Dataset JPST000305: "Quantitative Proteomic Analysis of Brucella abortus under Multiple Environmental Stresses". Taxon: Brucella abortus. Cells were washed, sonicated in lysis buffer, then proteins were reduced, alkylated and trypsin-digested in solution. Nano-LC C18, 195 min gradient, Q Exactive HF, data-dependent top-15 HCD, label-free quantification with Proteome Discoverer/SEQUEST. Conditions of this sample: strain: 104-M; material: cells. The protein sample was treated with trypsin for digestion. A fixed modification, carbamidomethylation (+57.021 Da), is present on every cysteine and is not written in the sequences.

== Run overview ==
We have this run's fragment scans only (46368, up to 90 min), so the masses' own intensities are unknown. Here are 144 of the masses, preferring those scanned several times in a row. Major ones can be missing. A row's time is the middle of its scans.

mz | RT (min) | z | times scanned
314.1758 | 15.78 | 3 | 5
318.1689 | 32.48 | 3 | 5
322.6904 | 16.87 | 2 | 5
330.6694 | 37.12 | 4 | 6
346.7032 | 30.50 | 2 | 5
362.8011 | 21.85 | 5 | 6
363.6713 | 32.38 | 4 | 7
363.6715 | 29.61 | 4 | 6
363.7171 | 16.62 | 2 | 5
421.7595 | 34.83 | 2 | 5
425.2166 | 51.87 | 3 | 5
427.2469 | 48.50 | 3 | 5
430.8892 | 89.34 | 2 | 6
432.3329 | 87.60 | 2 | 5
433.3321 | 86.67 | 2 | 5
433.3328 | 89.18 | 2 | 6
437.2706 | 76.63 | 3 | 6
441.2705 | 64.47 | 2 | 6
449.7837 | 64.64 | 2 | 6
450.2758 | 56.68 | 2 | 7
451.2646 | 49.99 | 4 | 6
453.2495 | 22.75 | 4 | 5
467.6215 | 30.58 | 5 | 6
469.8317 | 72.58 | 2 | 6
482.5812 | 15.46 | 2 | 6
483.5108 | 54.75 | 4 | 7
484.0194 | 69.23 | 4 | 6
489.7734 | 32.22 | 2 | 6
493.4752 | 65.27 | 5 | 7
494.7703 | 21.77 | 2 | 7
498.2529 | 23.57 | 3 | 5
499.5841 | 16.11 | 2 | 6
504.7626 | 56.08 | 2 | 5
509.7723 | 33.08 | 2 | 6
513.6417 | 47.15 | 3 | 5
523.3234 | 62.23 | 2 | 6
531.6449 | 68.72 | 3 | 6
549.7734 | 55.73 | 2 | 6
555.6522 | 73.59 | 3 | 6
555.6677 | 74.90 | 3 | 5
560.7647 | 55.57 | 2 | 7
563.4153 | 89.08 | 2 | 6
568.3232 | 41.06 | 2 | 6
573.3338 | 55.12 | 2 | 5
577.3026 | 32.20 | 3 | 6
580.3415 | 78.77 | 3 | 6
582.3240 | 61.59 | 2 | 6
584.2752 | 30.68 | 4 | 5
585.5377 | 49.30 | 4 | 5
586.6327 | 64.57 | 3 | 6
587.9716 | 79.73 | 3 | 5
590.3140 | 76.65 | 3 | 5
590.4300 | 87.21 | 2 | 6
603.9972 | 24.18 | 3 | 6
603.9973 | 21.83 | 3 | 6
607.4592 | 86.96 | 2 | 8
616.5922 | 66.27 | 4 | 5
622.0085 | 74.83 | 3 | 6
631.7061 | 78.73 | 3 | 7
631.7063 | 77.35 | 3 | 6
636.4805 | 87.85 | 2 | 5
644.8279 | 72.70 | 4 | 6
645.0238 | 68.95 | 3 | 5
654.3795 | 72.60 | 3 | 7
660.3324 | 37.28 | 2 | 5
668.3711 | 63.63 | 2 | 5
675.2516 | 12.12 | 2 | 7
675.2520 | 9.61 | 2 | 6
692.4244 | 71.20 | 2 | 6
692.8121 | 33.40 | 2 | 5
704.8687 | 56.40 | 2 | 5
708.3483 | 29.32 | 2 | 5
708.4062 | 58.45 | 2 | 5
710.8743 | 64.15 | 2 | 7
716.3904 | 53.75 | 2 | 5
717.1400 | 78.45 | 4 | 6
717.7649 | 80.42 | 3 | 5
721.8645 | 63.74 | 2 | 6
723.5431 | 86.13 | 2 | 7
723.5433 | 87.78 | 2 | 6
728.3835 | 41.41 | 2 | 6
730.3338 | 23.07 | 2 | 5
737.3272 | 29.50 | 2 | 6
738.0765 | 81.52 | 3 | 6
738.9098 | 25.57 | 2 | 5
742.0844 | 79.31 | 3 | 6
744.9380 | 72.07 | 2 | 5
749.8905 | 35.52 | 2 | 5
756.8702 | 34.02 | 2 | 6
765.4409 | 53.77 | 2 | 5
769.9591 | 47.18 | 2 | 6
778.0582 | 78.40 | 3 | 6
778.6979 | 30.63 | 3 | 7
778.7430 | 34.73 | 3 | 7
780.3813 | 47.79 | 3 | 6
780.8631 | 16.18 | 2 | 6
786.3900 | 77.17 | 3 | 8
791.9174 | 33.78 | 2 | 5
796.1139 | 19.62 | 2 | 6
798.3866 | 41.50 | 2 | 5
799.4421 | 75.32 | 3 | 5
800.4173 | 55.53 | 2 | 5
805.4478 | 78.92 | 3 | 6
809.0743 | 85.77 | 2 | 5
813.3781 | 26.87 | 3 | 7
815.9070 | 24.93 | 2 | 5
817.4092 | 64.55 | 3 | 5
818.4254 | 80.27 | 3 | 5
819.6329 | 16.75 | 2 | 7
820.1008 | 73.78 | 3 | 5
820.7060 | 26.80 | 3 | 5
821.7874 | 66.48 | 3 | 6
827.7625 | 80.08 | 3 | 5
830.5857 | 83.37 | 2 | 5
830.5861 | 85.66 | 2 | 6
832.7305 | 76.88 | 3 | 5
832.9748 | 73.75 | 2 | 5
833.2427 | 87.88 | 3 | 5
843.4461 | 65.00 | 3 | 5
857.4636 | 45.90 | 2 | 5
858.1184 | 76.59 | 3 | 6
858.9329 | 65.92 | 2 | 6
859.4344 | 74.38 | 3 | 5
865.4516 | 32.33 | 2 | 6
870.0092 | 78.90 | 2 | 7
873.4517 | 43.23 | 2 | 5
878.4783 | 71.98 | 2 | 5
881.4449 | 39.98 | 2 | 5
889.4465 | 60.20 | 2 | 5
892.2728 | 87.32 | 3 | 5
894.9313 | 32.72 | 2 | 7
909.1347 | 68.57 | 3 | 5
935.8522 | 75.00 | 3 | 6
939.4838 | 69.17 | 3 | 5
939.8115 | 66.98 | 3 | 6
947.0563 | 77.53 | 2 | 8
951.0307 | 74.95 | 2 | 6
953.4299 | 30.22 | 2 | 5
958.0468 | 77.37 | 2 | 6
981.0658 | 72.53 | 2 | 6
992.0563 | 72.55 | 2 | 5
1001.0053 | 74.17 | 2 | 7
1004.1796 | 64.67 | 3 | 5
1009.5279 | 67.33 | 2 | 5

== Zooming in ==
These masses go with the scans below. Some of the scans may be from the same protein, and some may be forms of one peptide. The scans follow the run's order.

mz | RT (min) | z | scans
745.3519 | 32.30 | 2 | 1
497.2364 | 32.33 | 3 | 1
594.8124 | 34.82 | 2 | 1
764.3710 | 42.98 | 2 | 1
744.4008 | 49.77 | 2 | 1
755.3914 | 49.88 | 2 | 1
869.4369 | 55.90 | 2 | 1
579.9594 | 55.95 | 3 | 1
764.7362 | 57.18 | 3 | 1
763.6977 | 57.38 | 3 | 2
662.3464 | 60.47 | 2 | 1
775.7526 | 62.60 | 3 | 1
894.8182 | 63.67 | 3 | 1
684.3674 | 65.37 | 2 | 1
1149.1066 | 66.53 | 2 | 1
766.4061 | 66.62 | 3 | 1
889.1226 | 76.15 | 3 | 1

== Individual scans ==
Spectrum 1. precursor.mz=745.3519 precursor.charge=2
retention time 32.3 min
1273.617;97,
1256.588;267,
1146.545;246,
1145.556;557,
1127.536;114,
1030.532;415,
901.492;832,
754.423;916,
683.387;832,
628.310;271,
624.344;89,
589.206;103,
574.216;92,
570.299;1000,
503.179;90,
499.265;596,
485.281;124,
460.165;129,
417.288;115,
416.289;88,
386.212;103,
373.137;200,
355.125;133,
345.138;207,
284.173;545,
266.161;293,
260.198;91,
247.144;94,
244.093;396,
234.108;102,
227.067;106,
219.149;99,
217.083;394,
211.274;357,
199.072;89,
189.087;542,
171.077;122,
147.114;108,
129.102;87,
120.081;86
Possible peptides:
1. SEQDEFALASQHK	0.99
From: Beta-ketothiolase (phbA-1, Q57BB0)
Identified fragments:
1273.617;97 [y11],
1256.588;267 [y11-NH3],
1146.545;246 [unknown],
1145.556;557 [y10],
1127.536;114 [y10-H2O],
1030.532;415 [y9],
901.492;832 [y8],
754.423;916 [y7],
683.387;832 [y6],
628.310;271 [y11-H2O(2+)],
624.344;89 [unknown],
589.206;103 [b5],
574.216;92 [unknown],
570.299;1000 [y5],
503.179;90 [unknown],
499.265;596 [y4],
485.281;124 [unknown],
460.165;129 [b4],
417.288;115 [unknown],
416.289;88 [unknown],
386.212;103 [unknown],
373.137;200 [internal EQD],
355.125;133 [internal EQD-H2O],
345.138;207 [b3],
284.173;545 [y2],
266.161;293 [y2-H2O],
260.198;91 [unknown],
247.144;94 [unknown],
244.093;396 [internal QD],
234.108;102 [unknown],
227.067;106 [unknown],
219.149;99 [unknown],
217.083;394 [b2],
211.274;357 [unknown],
199.072;89 [b2-H2O],
189.087;542 [a2],
171.077;122 [unknown],
147.114;108 [y1],
129.102;87 [y1-H2O],
120.081;86 [immonium F]

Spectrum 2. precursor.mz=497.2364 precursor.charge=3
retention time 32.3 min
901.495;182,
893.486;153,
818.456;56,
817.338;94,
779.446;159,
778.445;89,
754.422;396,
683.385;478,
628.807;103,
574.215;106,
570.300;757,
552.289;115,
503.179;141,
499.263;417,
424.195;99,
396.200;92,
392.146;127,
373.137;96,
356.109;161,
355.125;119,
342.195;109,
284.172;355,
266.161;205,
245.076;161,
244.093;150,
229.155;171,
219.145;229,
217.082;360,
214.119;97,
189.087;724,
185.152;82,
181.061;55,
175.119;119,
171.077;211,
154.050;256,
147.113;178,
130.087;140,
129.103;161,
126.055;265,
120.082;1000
Same neutral mass as scan 1, in a different charge state and at about the same time. The peaks in common include that scan's b2, y1, y2, y4, y5, y6, y7 and y8.
Possible peptides:
1. SEQDEFALASQHK	0.99
From: Beta-ketothiolase (phbA-1, Q57BB0)
Identified fragments:
901.495;182 [y8],
893.486;153 [unknown],
818.456;56 [unknown],
817.338;94 [unknown],
779.446;159 [unknown],
778.445;89 [unknown],
754.422;396 [y7],
683.385;478 [y6],
628.807;103 [unknown],
574.215;106 [unknown],
570.300;757 [y5],
552.289;115 [y5-H2O],
503.179;141 [unknown],
499.263;417 [y4],
424.195;99 [internal ASQH],
396.200;92 [unknown],
392.146;127 [internal DEF],
373.137;96 [internal EQD],
356.109;161 [unknown],
355.125;119 [internal EQD-H2O],
342.195;109 [y6(2+)],
284.172;355 [y2],
266.161;205 [y2-H2O],
245.076;161 [internal DE],
244.093;150 [internal QD],
229.155;171 [unknown],
219.145;229 [unknown],
217.082;360 [b2],
214.119;97 [unknown],
189.087;724 [a2],
185.152;82 [unknown],
181.061;55 [unknown],
175.119;119 [unknown],
171.077;211 [unknown],
154.050;256 [unknown],
147.113;178 [y1],
130.087;140 [y1-NH3],
129.103;161 [y1-H2O],
126.055;265 [unknown],
120.082;1000 [immonium F]

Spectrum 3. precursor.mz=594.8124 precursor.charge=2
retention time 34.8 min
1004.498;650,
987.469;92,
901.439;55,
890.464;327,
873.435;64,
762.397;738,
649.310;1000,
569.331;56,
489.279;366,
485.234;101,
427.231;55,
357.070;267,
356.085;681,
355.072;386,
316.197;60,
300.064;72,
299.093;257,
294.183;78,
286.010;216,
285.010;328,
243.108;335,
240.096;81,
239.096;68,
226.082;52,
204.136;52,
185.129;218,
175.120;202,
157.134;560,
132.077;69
Possible peptides:
1. AINQLCGSGLR	0.99
From: Beta-ketothiolase (phbA-1, Q57BB0)
Identified fragments:
1004.498;650 [y9],
987.469;92 [y9-NH3],
901.439;55 [unknown],
890.464;327 [unknown],
873.435;64 [y8-NH3],
762.397;738 [y7],
649.310;1000 [y6],
569.331;56 [unknown],
489.279;366 [y5],
485.234;101 [unknown],
427.231;55 [b4],
357.070;267 [unknown],
356.085;681 [unknown],
355.072;386 [unknown],
316.197;60 [unknown],
300.064;72 [unknown],
299.093;257 [unknown],
294.183;78 [unknown],
286.010;216 [unknown],
285.010;328 [unknown],
243.108;335 [internal NQ],
240.096;81 [unknown],
239.096;68 [unknown],
226.082;52 [unknown],
204.136;52 [unknown],
185.129;218 [b2],
175.120;202 [y1],
157.134;560 [a2],
132.077;69 [unknown]

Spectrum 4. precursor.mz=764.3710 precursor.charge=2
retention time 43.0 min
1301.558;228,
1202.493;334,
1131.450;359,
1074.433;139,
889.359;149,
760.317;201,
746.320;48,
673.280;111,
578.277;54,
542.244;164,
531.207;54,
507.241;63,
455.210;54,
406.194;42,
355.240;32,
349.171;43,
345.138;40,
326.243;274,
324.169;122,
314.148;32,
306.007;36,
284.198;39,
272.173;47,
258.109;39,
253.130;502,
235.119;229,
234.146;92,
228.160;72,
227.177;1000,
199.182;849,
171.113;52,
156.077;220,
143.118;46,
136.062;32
Possible peptides:
1. IIVAGGQESMSMAPH	0.99
From: Beta-ketothiolase (phbA-1, Q57BB0)
Identified fragments:
1301.558;228 [y13],
1202.493;334 [y12],
1131.450;359 [y11],
1074.433;139 [y10],
889.359;149 [y8],
760.317;201 [y7],
746.320;48 [unknown],
673.280;111 [y6],
578.277;54 [unknown],
542.244;164 [y5],
531.207;54 [unknown],
507.241;63 [unknown],
455.210;54 [y4],
406.194;42 [unknown],
355.240;32 [unknown],
349.171;43 [unknown],
345.138;40 [internal QES],
326.243;274 [b3],
324.169;122 [y3],
314.148;32 [internal AGGQ],
306.007;36 [unknown],
284.198;39 [internal IVA],
272.173;47 [unknown],
258.109;39 [internal QE],
253.130;502 [y2],
235.119;229 [y2-H2O],
234.146;92 [unknown],
228.160;72 [unknown],
227.177;1000 [b2],
199.182;849 [a2],
171.113;52 [internal VA],
156.077;220 [y1],
143.118;46 [internal VA-CO],
136.062;32 [unknown]

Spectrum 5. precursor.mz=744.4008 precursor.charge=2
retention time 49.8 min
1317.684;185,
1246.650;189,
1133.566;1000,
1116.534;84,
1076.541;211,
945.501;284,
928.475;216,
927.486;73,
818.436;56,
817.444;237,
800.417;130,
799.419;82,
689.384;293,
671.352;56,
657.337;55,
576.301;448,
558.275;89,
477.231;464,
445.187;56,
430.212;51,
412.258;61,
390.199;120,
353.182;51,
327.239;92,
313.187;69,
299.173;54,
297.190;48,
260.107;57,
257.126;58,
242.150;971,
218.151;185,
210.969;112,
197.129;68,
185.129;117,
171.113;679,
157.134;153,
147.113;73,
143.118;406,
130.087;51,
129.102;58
Possible peptides:
1. AVALGMQQIVSGDAK	0.99
From: Beta-ketothiolase (phbA-1, Q57BB0)
Identified fragments:
1317.684;185 [y13],
1246.650;189 [y12],
1133.566;1000 [y11],
1116.534;84 [y11-NH3],
1076.541;211 [y10],
945.501;284 [y9],
928.475;216 [y9-NH3],
927.486;73 [y9-H2O],
818.436;56 [unknown],
817.444;237 [y8],
800.417;130 [y8-NH3],
799.419;82 [b8],
689.384;293 [y7],
671.352;56 [b7],
657.337;55 [unknown],
576.301;448 [y6],
558.275;89 [y11-H2O(2+)],
477.231;464 [y5],
445.187;56 [internal GMQQ],
430.212;51 [internal LGMQ],
412.258;61 [b5],
390.199;120 [y4],
353.182;51 [unknown],
327.239;92 [unknown],
313.187;69 [unknown],
299.173;54 [unknown],
297.190;48 [unknown],
260.107;57 [internal MQ],
257.126;58 [internal QQ],
242.150;971 [b3],
218.151;185 [y2],
210.969;112 [unknown],
197.129;68 [unknown],
185.129;117 [internal AL],
171.113;679 [b2],
157.134;153 [internal AL-CO],
147.113;73 [y1],
143.118;406 [a2],
130.087;51 [y1-NH3],
129.102;58 [y1-H2O]

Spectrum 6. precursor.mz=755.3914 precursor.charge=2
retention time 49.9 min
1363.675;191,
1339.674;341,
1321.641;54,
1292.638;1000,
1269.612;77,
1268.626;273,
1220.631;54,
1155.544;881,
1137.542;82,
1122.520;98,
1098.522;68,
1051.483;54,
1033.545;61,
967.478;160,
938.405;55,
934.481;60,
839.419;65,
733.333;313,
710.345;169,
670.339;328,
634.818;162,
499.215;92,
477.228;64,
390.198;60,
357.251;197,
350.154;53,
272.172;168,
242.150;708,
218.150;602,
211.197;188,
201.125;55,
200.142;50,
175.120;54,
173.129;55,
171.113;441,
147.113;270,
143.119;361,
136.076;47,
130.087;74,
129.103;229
Possible peptides: none found

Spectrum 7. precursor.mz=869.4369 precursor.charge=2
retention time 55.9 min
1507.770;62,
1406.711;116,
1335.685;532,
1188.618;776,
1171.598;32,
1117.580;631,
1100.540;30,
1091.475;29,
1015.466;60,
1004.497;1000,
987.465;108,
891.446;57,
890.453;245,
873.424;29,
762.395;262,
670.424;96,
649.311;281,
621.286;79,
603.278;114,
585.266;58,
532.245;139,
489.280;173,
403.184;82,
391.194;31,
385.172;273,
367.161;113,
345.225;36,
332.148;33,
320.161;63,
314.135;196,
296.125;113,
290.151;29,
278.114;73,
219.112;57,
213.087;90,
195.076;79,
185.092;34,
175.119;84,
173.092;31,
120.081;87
Against scan 3, the neutral mass is about 549.25 Da heavier. Recurring here: scan 3's y1, y5, y6, y7 and y9.
Possible peptides:
1. ETTAFAINQLCGSGLR	0.99
From: Beta-ketothiolase (phbA-1, Q57BB0)
Identified fragments:
1507.770;62 [y14],
1406.711;116 [y13],
1335.685;532 [y12],
1188.618;776 [y11],
1171.598;32 [y11-NH3],
1117.580;631 [y10],
1100.540;30 [unknown],
1091.475;29 [unknown],
1015.466;60 [unknown],
1004.497;1000 [y9],
987.465;108 [y9-NH3],
891.446;57 [unknown],
890.453;245 [y8],
873.424;29 [y8-NH3],
762.395;262 [y7],
670.424;96 [unknown],
649.311;281 [y6],
621.286;79 [b6],
603.278;114 [b6-H2O],
585.266;58 [unknown],
532.245;139 [b5-H2O],
489.280;173 [y5],
403.184;82 [b4],
391.194;31 [unknown],
385.172;273 [b4-H2O],
367.161;113 [unknown],
345.225;36 [y3],
332.148;33 [b3],
320.161;63 [internal TAF],
314.135;196 [b3-H2O],
296.125;113 [unknown],
290.151;29 [internal AFA],
278.114;73 [unknown],
219.112;57 [internal AF],
213.087;90 [b2-H2O],
195.076;79 [unknown],
185.092;34 [unknown],
175.119;84 [y1],
173.092;31 [internal TA],
120.081;87 [immonium F]

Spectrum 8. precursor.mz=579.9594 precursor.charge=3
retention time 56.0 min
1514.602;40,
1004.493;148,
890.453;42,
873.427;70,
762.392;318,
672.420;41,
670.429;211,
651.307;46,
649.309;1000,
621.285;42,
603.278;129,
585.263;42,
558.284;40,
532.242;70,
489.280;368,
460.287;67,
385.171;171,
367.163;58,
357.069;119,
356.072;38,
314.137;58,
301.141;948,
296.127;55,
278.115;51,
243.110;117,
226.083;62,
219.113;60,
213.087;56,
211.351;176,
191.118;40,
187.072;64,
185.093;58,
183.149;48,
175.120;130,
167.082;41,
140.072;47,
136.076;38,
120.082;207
The same neutral mass as scan 7, in a different charge state and at about the same time. Recurring here: scan 7's b6, y1, y5, y6, y7, y8 and y9.
Possible peptides:
1. ETTAFAINQLCGSGLR	0.90
From: Beta-ketothiolase (phbA-1, Q57BB0)
Identified fragments:
1514.602;40 [unknown],
1004.493;148 [y9],
890.453;42 [y8],
873.427;70 [y8-NH3],
762.392;318 [y7],
672.420;41 [unknown],
670.429;211 [unknown],
651.307;46 [unknown],
649.309;1000 [y6],
621.285;42 [b6],
603.278;129 [b6-H2O],
585.263;42 [unknown],
558.284;40 [unknown],
532.242;70 [b5-H2O],
489.280;368 [y5],
460.287;67 [unknown],
385.171;171 [b4-H2O],
367.163;58 [unknown],
357.069;119 [unknown],
356.072;38 [unknown],
314.137;58 [b3-H2O],
301.141;948 [unknown],
296.127;55 [unknown],
278.115;51 [unknown],
243.110;117 [internal NQ],
226.083;62 [unknown],
219.113;60 [internal AF],
213.087;56 [b2-H2O],
211.351;176 [unknown],
191.118;40 [internal AF-CO],
187.072;64 [unknown],
185.093;58 [unknown],
183.149;48 [unknown],
175.120;130 [y1],
167.082;41 [unknown],
140.072;47 [unknown],
136.076;38 [unknown],
120.082;207 [immonium F]

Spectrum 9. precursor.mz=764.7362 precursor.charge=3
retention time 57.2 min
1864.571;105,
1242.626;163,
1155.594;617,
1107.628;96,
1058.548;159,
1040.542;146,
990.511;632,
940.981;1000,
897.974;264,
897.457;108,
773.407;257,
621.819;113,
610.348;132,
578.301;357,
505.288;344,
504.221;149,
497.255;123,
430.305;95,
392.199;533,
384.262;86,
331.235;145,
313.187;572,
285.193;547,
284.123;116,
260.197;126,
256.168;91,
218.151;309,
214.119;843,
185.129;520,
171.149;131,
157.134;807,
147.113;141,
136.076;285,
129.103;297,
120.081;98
Possible peptides:
1. GGVVVSADEYIRPGTTMEVLAK	0.90
From: Beta-ketothiolase (phbA-1, Q57BB0)
Identified fragments:
1864.571;105 [unknown],
1242.626;163 [unknown],
1155.594;617 [unknown],
1107.628;96 [unknown],
1058.548;159 [unknown],
1040.542;146 [unknown],
990.511;632 [y18(2+)],
940.981;1000 [y17(2+)],
897.974;264 [unknown],
897.457;108 [y16(2+)],
773.407;257 [unknown],
621.819;113 [unknown],
610.348;132 [unknown],
578.301;357 [unknown],
505.288;344 [unknown],
504.221;149 [unknown],
497.255;123 [unknown],
430.305;95 [y4],
392.199;533 [unknown],
384.262;86 [unknown],
331.235;145 [y3],
313.187;572 [b4],
285.193;547 [a4],
284.123;116 [unknown],
260.197;126 [unknown],
256.168;91 [internal GVV],
218.151;309 [y2],
214.119;843 [b3],
185.129;520 [unknown],
171.149;131 [unknown],
157.134;807 [unknown],
147.113;141 [y1],
136.076;285 [immonium Y],
129.103;297 [y1-H2O],
120.081;98 [unknown]

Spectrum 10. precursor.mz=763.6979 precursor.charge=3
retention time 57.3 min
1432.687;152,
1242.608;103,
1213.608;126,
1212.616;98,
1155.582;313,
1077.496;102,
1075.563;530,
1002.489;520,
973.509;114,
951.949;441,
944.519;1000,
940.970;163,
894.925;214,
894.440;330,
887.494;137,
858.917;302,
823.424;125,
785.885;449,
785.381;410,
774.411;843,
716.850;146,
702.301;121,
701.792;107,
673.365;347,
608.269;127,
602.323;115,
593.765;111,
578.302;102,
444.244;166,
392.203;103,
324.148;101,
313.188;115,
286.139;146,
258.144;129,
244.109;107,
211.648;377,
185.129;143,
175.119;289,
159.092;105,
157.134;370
Possible peptides:
1. DGLTDAFHGYHMGITAENIAR	0.99
From: Beta-ketothiolase (phbA-1, Q57BB0)
Identified fragments:
1432.687;152 [y13],
1242.608;103 [unknown],
1213.608;126 [unknown],
1212.616;98 [y11],
1155.582;313 [unknown],
1077.496;102 [unknown],
1075.563;530 [y10],
1002.489;520 [y18(2+)],
973.509;114 [unknown],
951.949;441 [y17(2+)],
944.519;1000 [y9],
940.970;163 [unknown],
894.925;214 [unknown],
894.440;330 [y16(2+)],
887.494;137 [y8],
858.917;302 [y15(2+)],
823.424;125 [unknown],
785.885;449 [y14(2+)+i],
785.381;410 [y14(2+)],
774.411;843 [y7],
716.850;146 [y13(2+)],
702.301;121 [b7-H2O],
701.792;107 [b13(2+)],
673.365;347 [y6],
608.269;127 [unknown],
602.323;115 [y5],
593.765;111 [unknown],
578.302;102 [unknown],
444.244;166 [y8(2+)],
392.203;103 [unknown],
324.148;101 [unknown],
313.188;115 [unknown],
286.139;146 [b3],
258.144;129 [a3],
244.109;107 [unknown],
211.648;377 [unknown],
185.129;143 [internal IA],
175.119;289 [y1],
159.092;105 [unknown],
157.134;370 [internal IA-CO]

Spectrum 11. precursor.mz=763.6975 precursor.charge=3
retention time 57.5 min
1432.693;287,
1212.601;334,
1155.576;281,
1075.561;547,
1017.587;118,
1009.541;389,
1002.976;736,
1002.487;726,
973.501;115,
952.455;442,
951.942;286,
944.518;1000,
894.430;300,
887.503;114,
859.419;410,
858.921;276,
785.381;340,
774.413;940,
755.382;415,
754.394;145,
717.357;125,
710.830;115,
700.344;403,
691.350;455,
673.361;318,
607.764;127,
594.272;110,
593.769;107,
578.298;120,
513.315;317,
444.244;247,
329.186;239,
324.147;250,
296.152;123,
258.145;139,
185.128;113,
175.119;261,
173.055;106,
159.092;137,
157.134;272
Same precursor as scan 10 and at about the same time. Recurring here: that scan's y10, y11, y13, y14(2+), y15(2+), y16(2+), y17(2+) and y18(2+).
Possible peptides:
1. DGLTDAFHGYHMGITAENIAR	0.99
From: Beta-ketothiolase (phbA-1, Q57BB0)
Identified fragments:
1432.693;287 [y13],
1212.601;334 [y11],
1155.576;281 [unknown],
1075.561;547 [y10],
1017.587;118 [unknown],
1009.541;389 [unknown],
1002.976;736 [unknown],
1002.487;726 [y18(2+)],
973.501;115 [unknown],
952.455;442 [unknown],
951.942;286 [y17(2+)],
944.518;1000 [y9],
894.430;300 [y16(2+)],
887.503;114 [y8],
859.419;410 [y15(2+)+i],
858.921;276 [y15(2+)],
785.381;340 [y14(2+)],
774.413;940 [y7],
755.382;415 [unknown],
754.394;145 [unknown],
717.357;125 [unknown],
710.830;115 [unknown],
700.344;403 [unknown],
691.350;455 [unknown],
673.361;318 [y6],
607.764;127 [b11(2+)],
594.272;110 [unknown],
593.769;107 [unknown],
578.298;120 [unknown],
513.315;317 [unknown],
444.244;247 [y8(2+)],
329.186;239 [unknown],
324.147;250 [unknown],
296.152;123 [unknown],
258.145;139 [a3],
185.128;113 [internal IA],
175.119;261 [y1],
173.055;106 [b2],
159.092;137 [unknown],
157.134;272 [internal IA-CO]

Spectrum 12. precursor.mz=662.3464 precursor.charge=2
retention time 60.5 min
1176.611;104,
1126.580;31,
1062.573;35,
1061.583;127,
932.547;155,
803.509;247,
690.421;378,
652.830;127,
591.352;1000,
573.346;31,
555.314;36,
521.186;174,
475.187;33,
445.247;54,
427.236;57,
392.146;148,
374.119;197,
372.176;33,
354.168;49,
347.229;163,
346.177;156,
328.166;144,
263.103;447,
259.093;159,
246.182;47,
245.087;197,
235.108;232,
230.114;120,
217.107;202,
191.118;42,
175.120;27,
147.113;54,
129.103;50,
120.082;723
Possible peptides:
1. FDEEIVPFTVK	0.99
From: Beta-ketothiolase (phbA-1, Q57BB0)
Identified fragments:
1176.611;104 [y10],
1126.580;31 [unknown],
1062.573;35 [unknown],
1061.583;127 [y9],
932.547;155 [y8],
803.509;247 [y7],
690.421;378 [y6],
652.830;127 [unknown],
591.352;1000 [y5],
573.346;31 [y5-H2O],
555.314;36 [unknown],
521.186;174 [b4],
475.187;33 [unknown],
445.247;54 [internal VPFT],
427.236;57 [unknown],
392.146;148 [b3],
374.119;197 [internal DEE],
372.176;33 [internal EEI],
354.168;49 [internal EEI-H2O],
347.229;163 [y3],
346.177;156 [internal PFT],
328.166;144 [internal PFT-H2O],
263.103;447 [b2],
259.093;159 [internal EE],
246.182;47 [y2],
245.087;197 [unknown],
235.108;232 [a2],
230.114;120 [unknown],
217.107;202 [unknown],
191.118;42 [unknown],
175.120;27 [unknown],
147.113;54 [y1],
129.103;50 [y1-H2O],
120.082;723 [immonium F]

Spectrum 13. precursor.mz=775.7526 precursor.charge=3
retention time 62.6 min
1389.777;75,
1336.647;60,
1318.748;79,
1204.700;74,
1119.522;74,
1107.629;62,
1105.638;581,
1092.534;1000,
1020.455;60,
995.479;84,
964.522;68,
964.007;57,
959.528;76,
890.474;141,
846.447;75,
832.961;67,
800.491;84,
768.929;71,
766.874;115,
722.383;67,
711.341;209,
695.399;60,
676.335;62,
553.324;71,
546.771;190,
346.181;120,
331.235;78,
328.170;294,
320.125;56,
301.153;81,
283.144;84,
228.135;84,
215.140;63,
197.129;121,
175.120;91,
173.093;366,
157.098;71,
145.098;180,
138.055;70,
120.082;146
Possible peptides:
1. TAVGAFNGAFANVPAHELGAVAIK	0.90
From: Beta-ketothiolase (phbA-1, Q57BB0)
Identified fragments:
1389.777;75 [y14],
1336.647;60 [unknown],
1318.748;79 [y13],
1204.700;74 [y12],
1119.522;74 [unknown],
1107.629;62 [unknown],
1105.638;581 [y11],
1092.534;1000 [unknown],
1020.455;60 [unknown],
995.479;84 [unknown],
964.522;68 [unknown],
964.007;57 [unknown],
959.528;76 [unknown],
890.474;141 [unknown],
846.447;75 [unknown],
832.961;67 [y17(2+)],
800.491;84 [y8],
768.929;71 [y15(2+)],
766.874;115 [unknown],
722.383;67 [unknown],
711.341;209 [unknown],
695.399;60 [y14(2+)],
676.335;62 [unknown],
553.324;71 [y11(2+)],
546.771;190 [unknown],
346.181;120 [unknown],
331.235;78 [y3],
328.170;294 [unknown],
320.125;56 [unknown],
301.153;81 [unknown],
283.144;84 [unknown],
228.135;84 [internal AVG],
215.140;63 [unknown],
197.129;121 [unknown],
175.120;91 [unknown],
173.093;366 [b2],
157.098;71 [unknown],
145.098;180 [a2],
138.055;70 [unknown],
120.082;146 [immonium F]

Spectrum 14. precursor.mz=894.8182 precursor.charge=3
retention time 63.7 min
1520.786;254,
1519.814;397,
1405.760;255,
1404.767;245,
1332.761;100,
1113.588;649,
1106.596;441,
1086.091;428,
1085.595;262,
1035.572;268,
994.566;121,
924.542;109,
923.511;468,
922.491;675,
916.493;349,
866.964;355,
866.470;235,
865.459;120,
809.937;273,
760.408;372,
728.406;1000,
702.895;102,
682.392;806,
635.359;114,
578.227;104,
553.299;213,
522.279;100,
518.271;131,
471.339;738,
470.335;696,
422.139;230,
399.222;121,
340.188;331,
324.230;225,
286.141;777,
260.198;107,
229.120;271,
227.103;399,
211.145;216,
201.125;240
Possible peptides:
1. DLGLNPEIVNVNGGAIAIGHPIGASGAR	0.90
From: Beta-ketothiolase (phbA-1, Q57BB0)
Identified fragments:
1520.786;254 [unknown],
1519.814;397 [unknown],
1405.760;255 [y16+i],
1404.767;245 [y16],
1332.761;100 [unknown],
1113.588;649 [unknown],
1106.596;441 [y12],
1086.091;428 [y23(2+)+i],
1085.595;262 [y23(2+)],
1035.572;268 [y11],
994.566;121 [unknown],
924.542;109 [unknown],
923.511;468 [unknown],
922.491;675 [y10],
916.493;349 [unknown],
866.964;355 [y19(2+)+i],
866.470;235 [y19(2+)],
865.459;120 [y9],
809.937;273 [unknown],
760.408;372 [unknown],
728.406;1000 [y8],
702.895;102 [y16(2+)],
682.392;806 [unknown],
635.359;114 [unknown],
578.227;104 [unknown],
553.299;213 [internal PEIVN],
522.279;100 [unknown],
518.271;131 [y6],
471.339;738 [unknown],
470.335;696 [unknown],
422.139;230 [unknown],
399.222;121 [b4],
340.188;331 [internal PEI],
324.230;225 [unknown],
286.141;777 [b3],
260.198;107 [unknown],
229.120;271 [b2],
227.103;399 [unknown],
211.145;216 [unknown],
201.125;240 [a2]

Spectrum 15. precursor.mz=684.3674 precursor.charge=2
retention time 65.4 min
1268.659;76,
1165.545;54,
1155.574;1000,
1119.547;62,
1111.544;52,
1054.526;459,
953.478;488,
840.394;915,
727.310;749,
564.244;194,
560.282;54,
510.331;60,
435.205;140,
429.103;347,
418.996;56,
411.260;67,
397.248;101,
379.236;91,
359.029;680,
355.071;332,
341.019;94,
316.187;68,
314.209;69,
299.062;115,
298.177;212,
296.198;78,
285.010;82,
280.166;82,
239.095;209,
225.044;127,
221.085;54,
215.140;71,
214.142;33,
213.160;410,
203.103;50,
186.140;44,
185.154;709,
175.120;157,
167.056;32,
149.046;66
Possible peptides:
1. VLTTLLYEMER	0.99
From: Beta-ketothiolase (phbA-1, Q57BB0)
Identified fragments:
1268.659;76 [y10],
1165.545;54 [unknown],
1155.574;1000 [y9],
1119.547;62 [unknown],
1111.544;52 [unknown],
1054.526;459 [y8],
953.478;488 [y7],
840.394;915 [y6],
727.310;749 [y5],
564.244;194 [y4],
560.282;54 [unknown],
510.331;60 [b5-H2O],
435.205;140 [y3],
429.103;347 [unknown],
418.996;56 [unknown],
411.260;67 [unknown],
397.248;101 [b4-H2O],
379.236;91 [unknown],
359.029;680 [unknown],
355.071;332 [unknown],
341.019;94 [unknown],
316.187;68 [internal LTT],
314.209;69 [b3],
299.062;115 [unknown],
298.177;212 [internal LTT-H2O],
296.198;78 [b3-H2O],
285.010;82 [unknown],
280.166;82 [unknown],
239.095;209 [unknown],
225.044;127 [unknown],
221.085;54 [unknown],
215.140;71 [internal LT],
214.142;33 [unknown],
213.160;410 [b2],
203.103;50 [internal TT],
186.140;44 [unknown],
185.154;709 [unknown],
175.120;157 [y1],
167.056;32 [unknown],
149.046;66 [unknown]

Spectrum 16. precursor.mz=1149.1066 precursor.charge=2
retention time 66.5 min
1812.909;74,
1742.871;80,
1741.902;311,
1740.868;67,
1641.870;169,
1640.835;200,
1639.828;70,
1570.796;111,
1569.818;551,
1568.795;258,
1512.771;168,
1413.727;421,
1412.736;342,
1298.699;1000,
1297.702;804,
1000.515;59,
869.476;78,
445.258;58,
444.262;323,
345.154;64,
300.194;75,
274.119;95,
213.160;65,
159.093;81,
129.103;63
Possible peptides:
1. IVSWATAGVDPSIMGTGPIPATR	0.90
From: Beta-ketothiolase (phbA-1, Q57BB0)
Identified fragments:
1812.909;74 [unknown],
1742.871;80 [unknown],
1741.902;311 [unknown],
1740.868;67 [b18],
1641.870;169 [unknown],
1640.835;200 [unknown],
1639.828;70 [y17],
1570.796;111 [unknown],
1569.818;551 [unknown],
1568.795;258 [y16],
1512.771;168 [unknown],
1413.727;421 [y14+i],
1412.736;342 [y14],
1298.699;1000 [b13+i],
1297.702;804 [b13],
1000.515;59 [b10],
869.476;78 [y9],
445.258;58 [unknown],
444.262;323 [y4],
345.154;64 [unknown],
300.194;75 [b3],
274.119;95 [unknown],
213.160;65 [b2],
159.093;81 [immonium W],
129.103;63 [unknown]

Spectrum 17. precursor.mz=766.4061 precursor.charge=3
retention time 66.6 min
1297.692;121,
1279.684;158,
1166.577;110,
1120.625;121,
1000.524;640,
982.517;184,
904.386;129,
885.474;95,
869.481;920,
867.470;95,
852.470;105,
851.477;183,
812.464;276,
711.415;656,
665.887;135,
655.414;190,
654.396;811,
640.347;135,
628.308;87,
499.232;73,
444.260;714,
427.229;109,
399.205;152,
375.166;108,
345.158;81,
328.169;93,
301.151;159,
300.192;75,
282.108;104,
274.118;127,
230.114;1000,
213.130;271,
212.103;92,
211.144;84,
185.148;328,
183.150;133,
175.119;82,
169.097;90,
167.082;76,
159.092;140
Same neutral mass as scan 16, at another charge and at about the same time. Recurring here: scan 16's b3, b10, b13, y4 and y9.
Possible peptides:
1. IVSWATAGVDPSIMGTGPIPATR	0.90
From: Beta-ketothiolase (phbA-1, Q57BB0)
Identified fragments:
1297.692;121 [b13],
1279.684;158 [b13-H2O],
1166.577;110 [b12-H2O],
1120.625;121 [unknown],
1000.524;640 [b10],
982.517;184 [b10-H2O],
904.386;129 [unknown],
885.474;95 [b9],
869.481;920 [y9],
867.470;95 [b9-H2O],
852.470;105 [y9-NH3],
851.477;183 [y9-H2O],
812.464;276 [y8],
711.415;656 [y7],
665.887;135 [unknown],
655.414;190 [unknown],
654.396;811 [y6],
640.347;135 [b6-H2O],
628.308;87 [unknown],
499.232;73 [unknown],
444.260;714 [y4],
427.229;109 [y4-NH3],
399.205;152 [unknown],
375.166;108 [unknown],
345.158;81 [internal SWA],
328.169;93 [unknown],
301.151;159 [internal ATAG],
300.192;75 [b3],
282.108;104 [unknown],
274.118;127 [internal SW],
230.114;1000 [internal TAG],
213.130;271 [unknown],
212.103;92 [internal TAG-H2O],
211.144;84 [internal PI],
185.148;328 [unknown],
183.150;133 [internal PI-CO],
175.119;82 [y1],
169.097;90 [internal PA],
167.082;76 [unknown],
159.092;140 [immonium W]

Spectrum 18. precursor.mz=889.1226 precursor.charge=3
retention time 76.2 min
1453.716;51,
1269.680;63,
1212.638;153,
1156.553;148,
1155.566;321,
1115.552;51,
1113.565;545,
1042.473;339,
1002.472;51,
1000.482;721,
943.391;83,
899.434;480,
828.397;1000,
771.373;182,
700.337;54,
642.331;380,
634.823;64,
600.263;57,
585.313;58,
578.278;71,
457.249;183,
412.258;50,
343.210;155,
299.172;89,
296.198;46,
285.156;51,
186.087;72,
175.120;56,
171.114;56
Possible peptides:
1. AGVDAADVDEVILGQVLTAGEGQNPAR	0.99
From: Beta-ketothiolase (phbA-1, Q57BB0)
Identified fragments:
1453.716;51 [b15],
1269.680;63 [unknown],
1212.638;153 [y12],
1156.553;148 [unknown],
1155.566;321 [b12],
1115.552;51 [unknown],
1113.565;545 [y11],
1042.473;339 [b11],
1002.472;51 [unknown],
1000.482;721 [y10],
943.391;83 [b10],
899.434;480 [y9],
828.397;1000 [y8],
771.373;182 [y7],
700.337;54 [unknown],
642.331;380 [y6],
634.823;64 [unknown],
600.263;57 [b7],
585.313;58 [y5],
578.278;71 [unknown],
457.249;183 [y4],
412.258;50 [internal ILGQ],
343.210;155 [y3],
299.172;89 [internal LGQ],
296.198;46 [unknown],
285.156;51 [internal GQV],
186.087;72 [internal GQ],
175.120;56 [y1],
171.114;56 [internal LG]

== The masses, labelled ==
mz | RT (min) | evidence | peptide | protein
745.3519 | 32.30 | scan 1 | SEQDEFALASQHK | phbA-1
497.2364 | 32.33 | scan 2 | SEQDEFALASQHK | phbA-1
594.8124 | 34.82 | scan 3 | AINQLCGSGLR | phbA-1
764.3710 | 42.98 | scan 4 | IIVAGGQESMSMAPH | phbA-1
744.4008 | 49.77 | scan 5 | AVALGMQQIVSGDAK | phbA-1
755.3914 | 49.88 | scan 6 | no label | -
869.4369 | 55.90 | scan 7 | ETTAFAINQLCGSGLR | phbA-1
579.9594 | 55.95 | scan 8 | ETTAFAINQLCGSGLR | phbA-1
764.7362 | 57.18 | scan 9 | GGVVVSADEYIRPGTTMEVLAK | phbA-1
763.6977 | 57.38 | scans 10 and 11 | DGLTDAFHGYHMGITAENIAR | phbA-1
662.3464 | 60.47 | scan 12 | FDEEIVPFTVK | phbA-1
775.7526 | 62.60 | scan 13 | TAVGAFNGAFANVPAHELGAVAIK | phbA-1
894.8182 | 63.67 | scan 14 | DLGLNPEIVNVNGGAIAIGHPIGASGAR | phbA-1
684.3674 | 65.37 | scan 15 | VLTTLLYEMER | phbA-1
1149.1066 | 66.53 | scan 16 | IVSWATAGVDPSIMGTGPIPATR | phbA-1
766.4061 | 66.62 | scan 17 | IVSWATAGVDPSIMGTGPIPATR | phbA-1
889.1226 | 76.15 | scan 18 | AGVDAADVDEVILGQVLTAGEGQNPAR | phbA-1

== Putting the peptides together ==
- Scans 1, 2, 3, 4, 5, 7, 8, 9, 10, 11, 12, 13, 14, 15, 16, 17 and 18: 13 peptides of Beta-ketothiolase (phbA-1, Q57BB0). These scans cover residues 15-38, 44-70, 81-126, 148-168, 175-187, 197-207, 211-232, 277-299 and 331-369 of its 394 residues.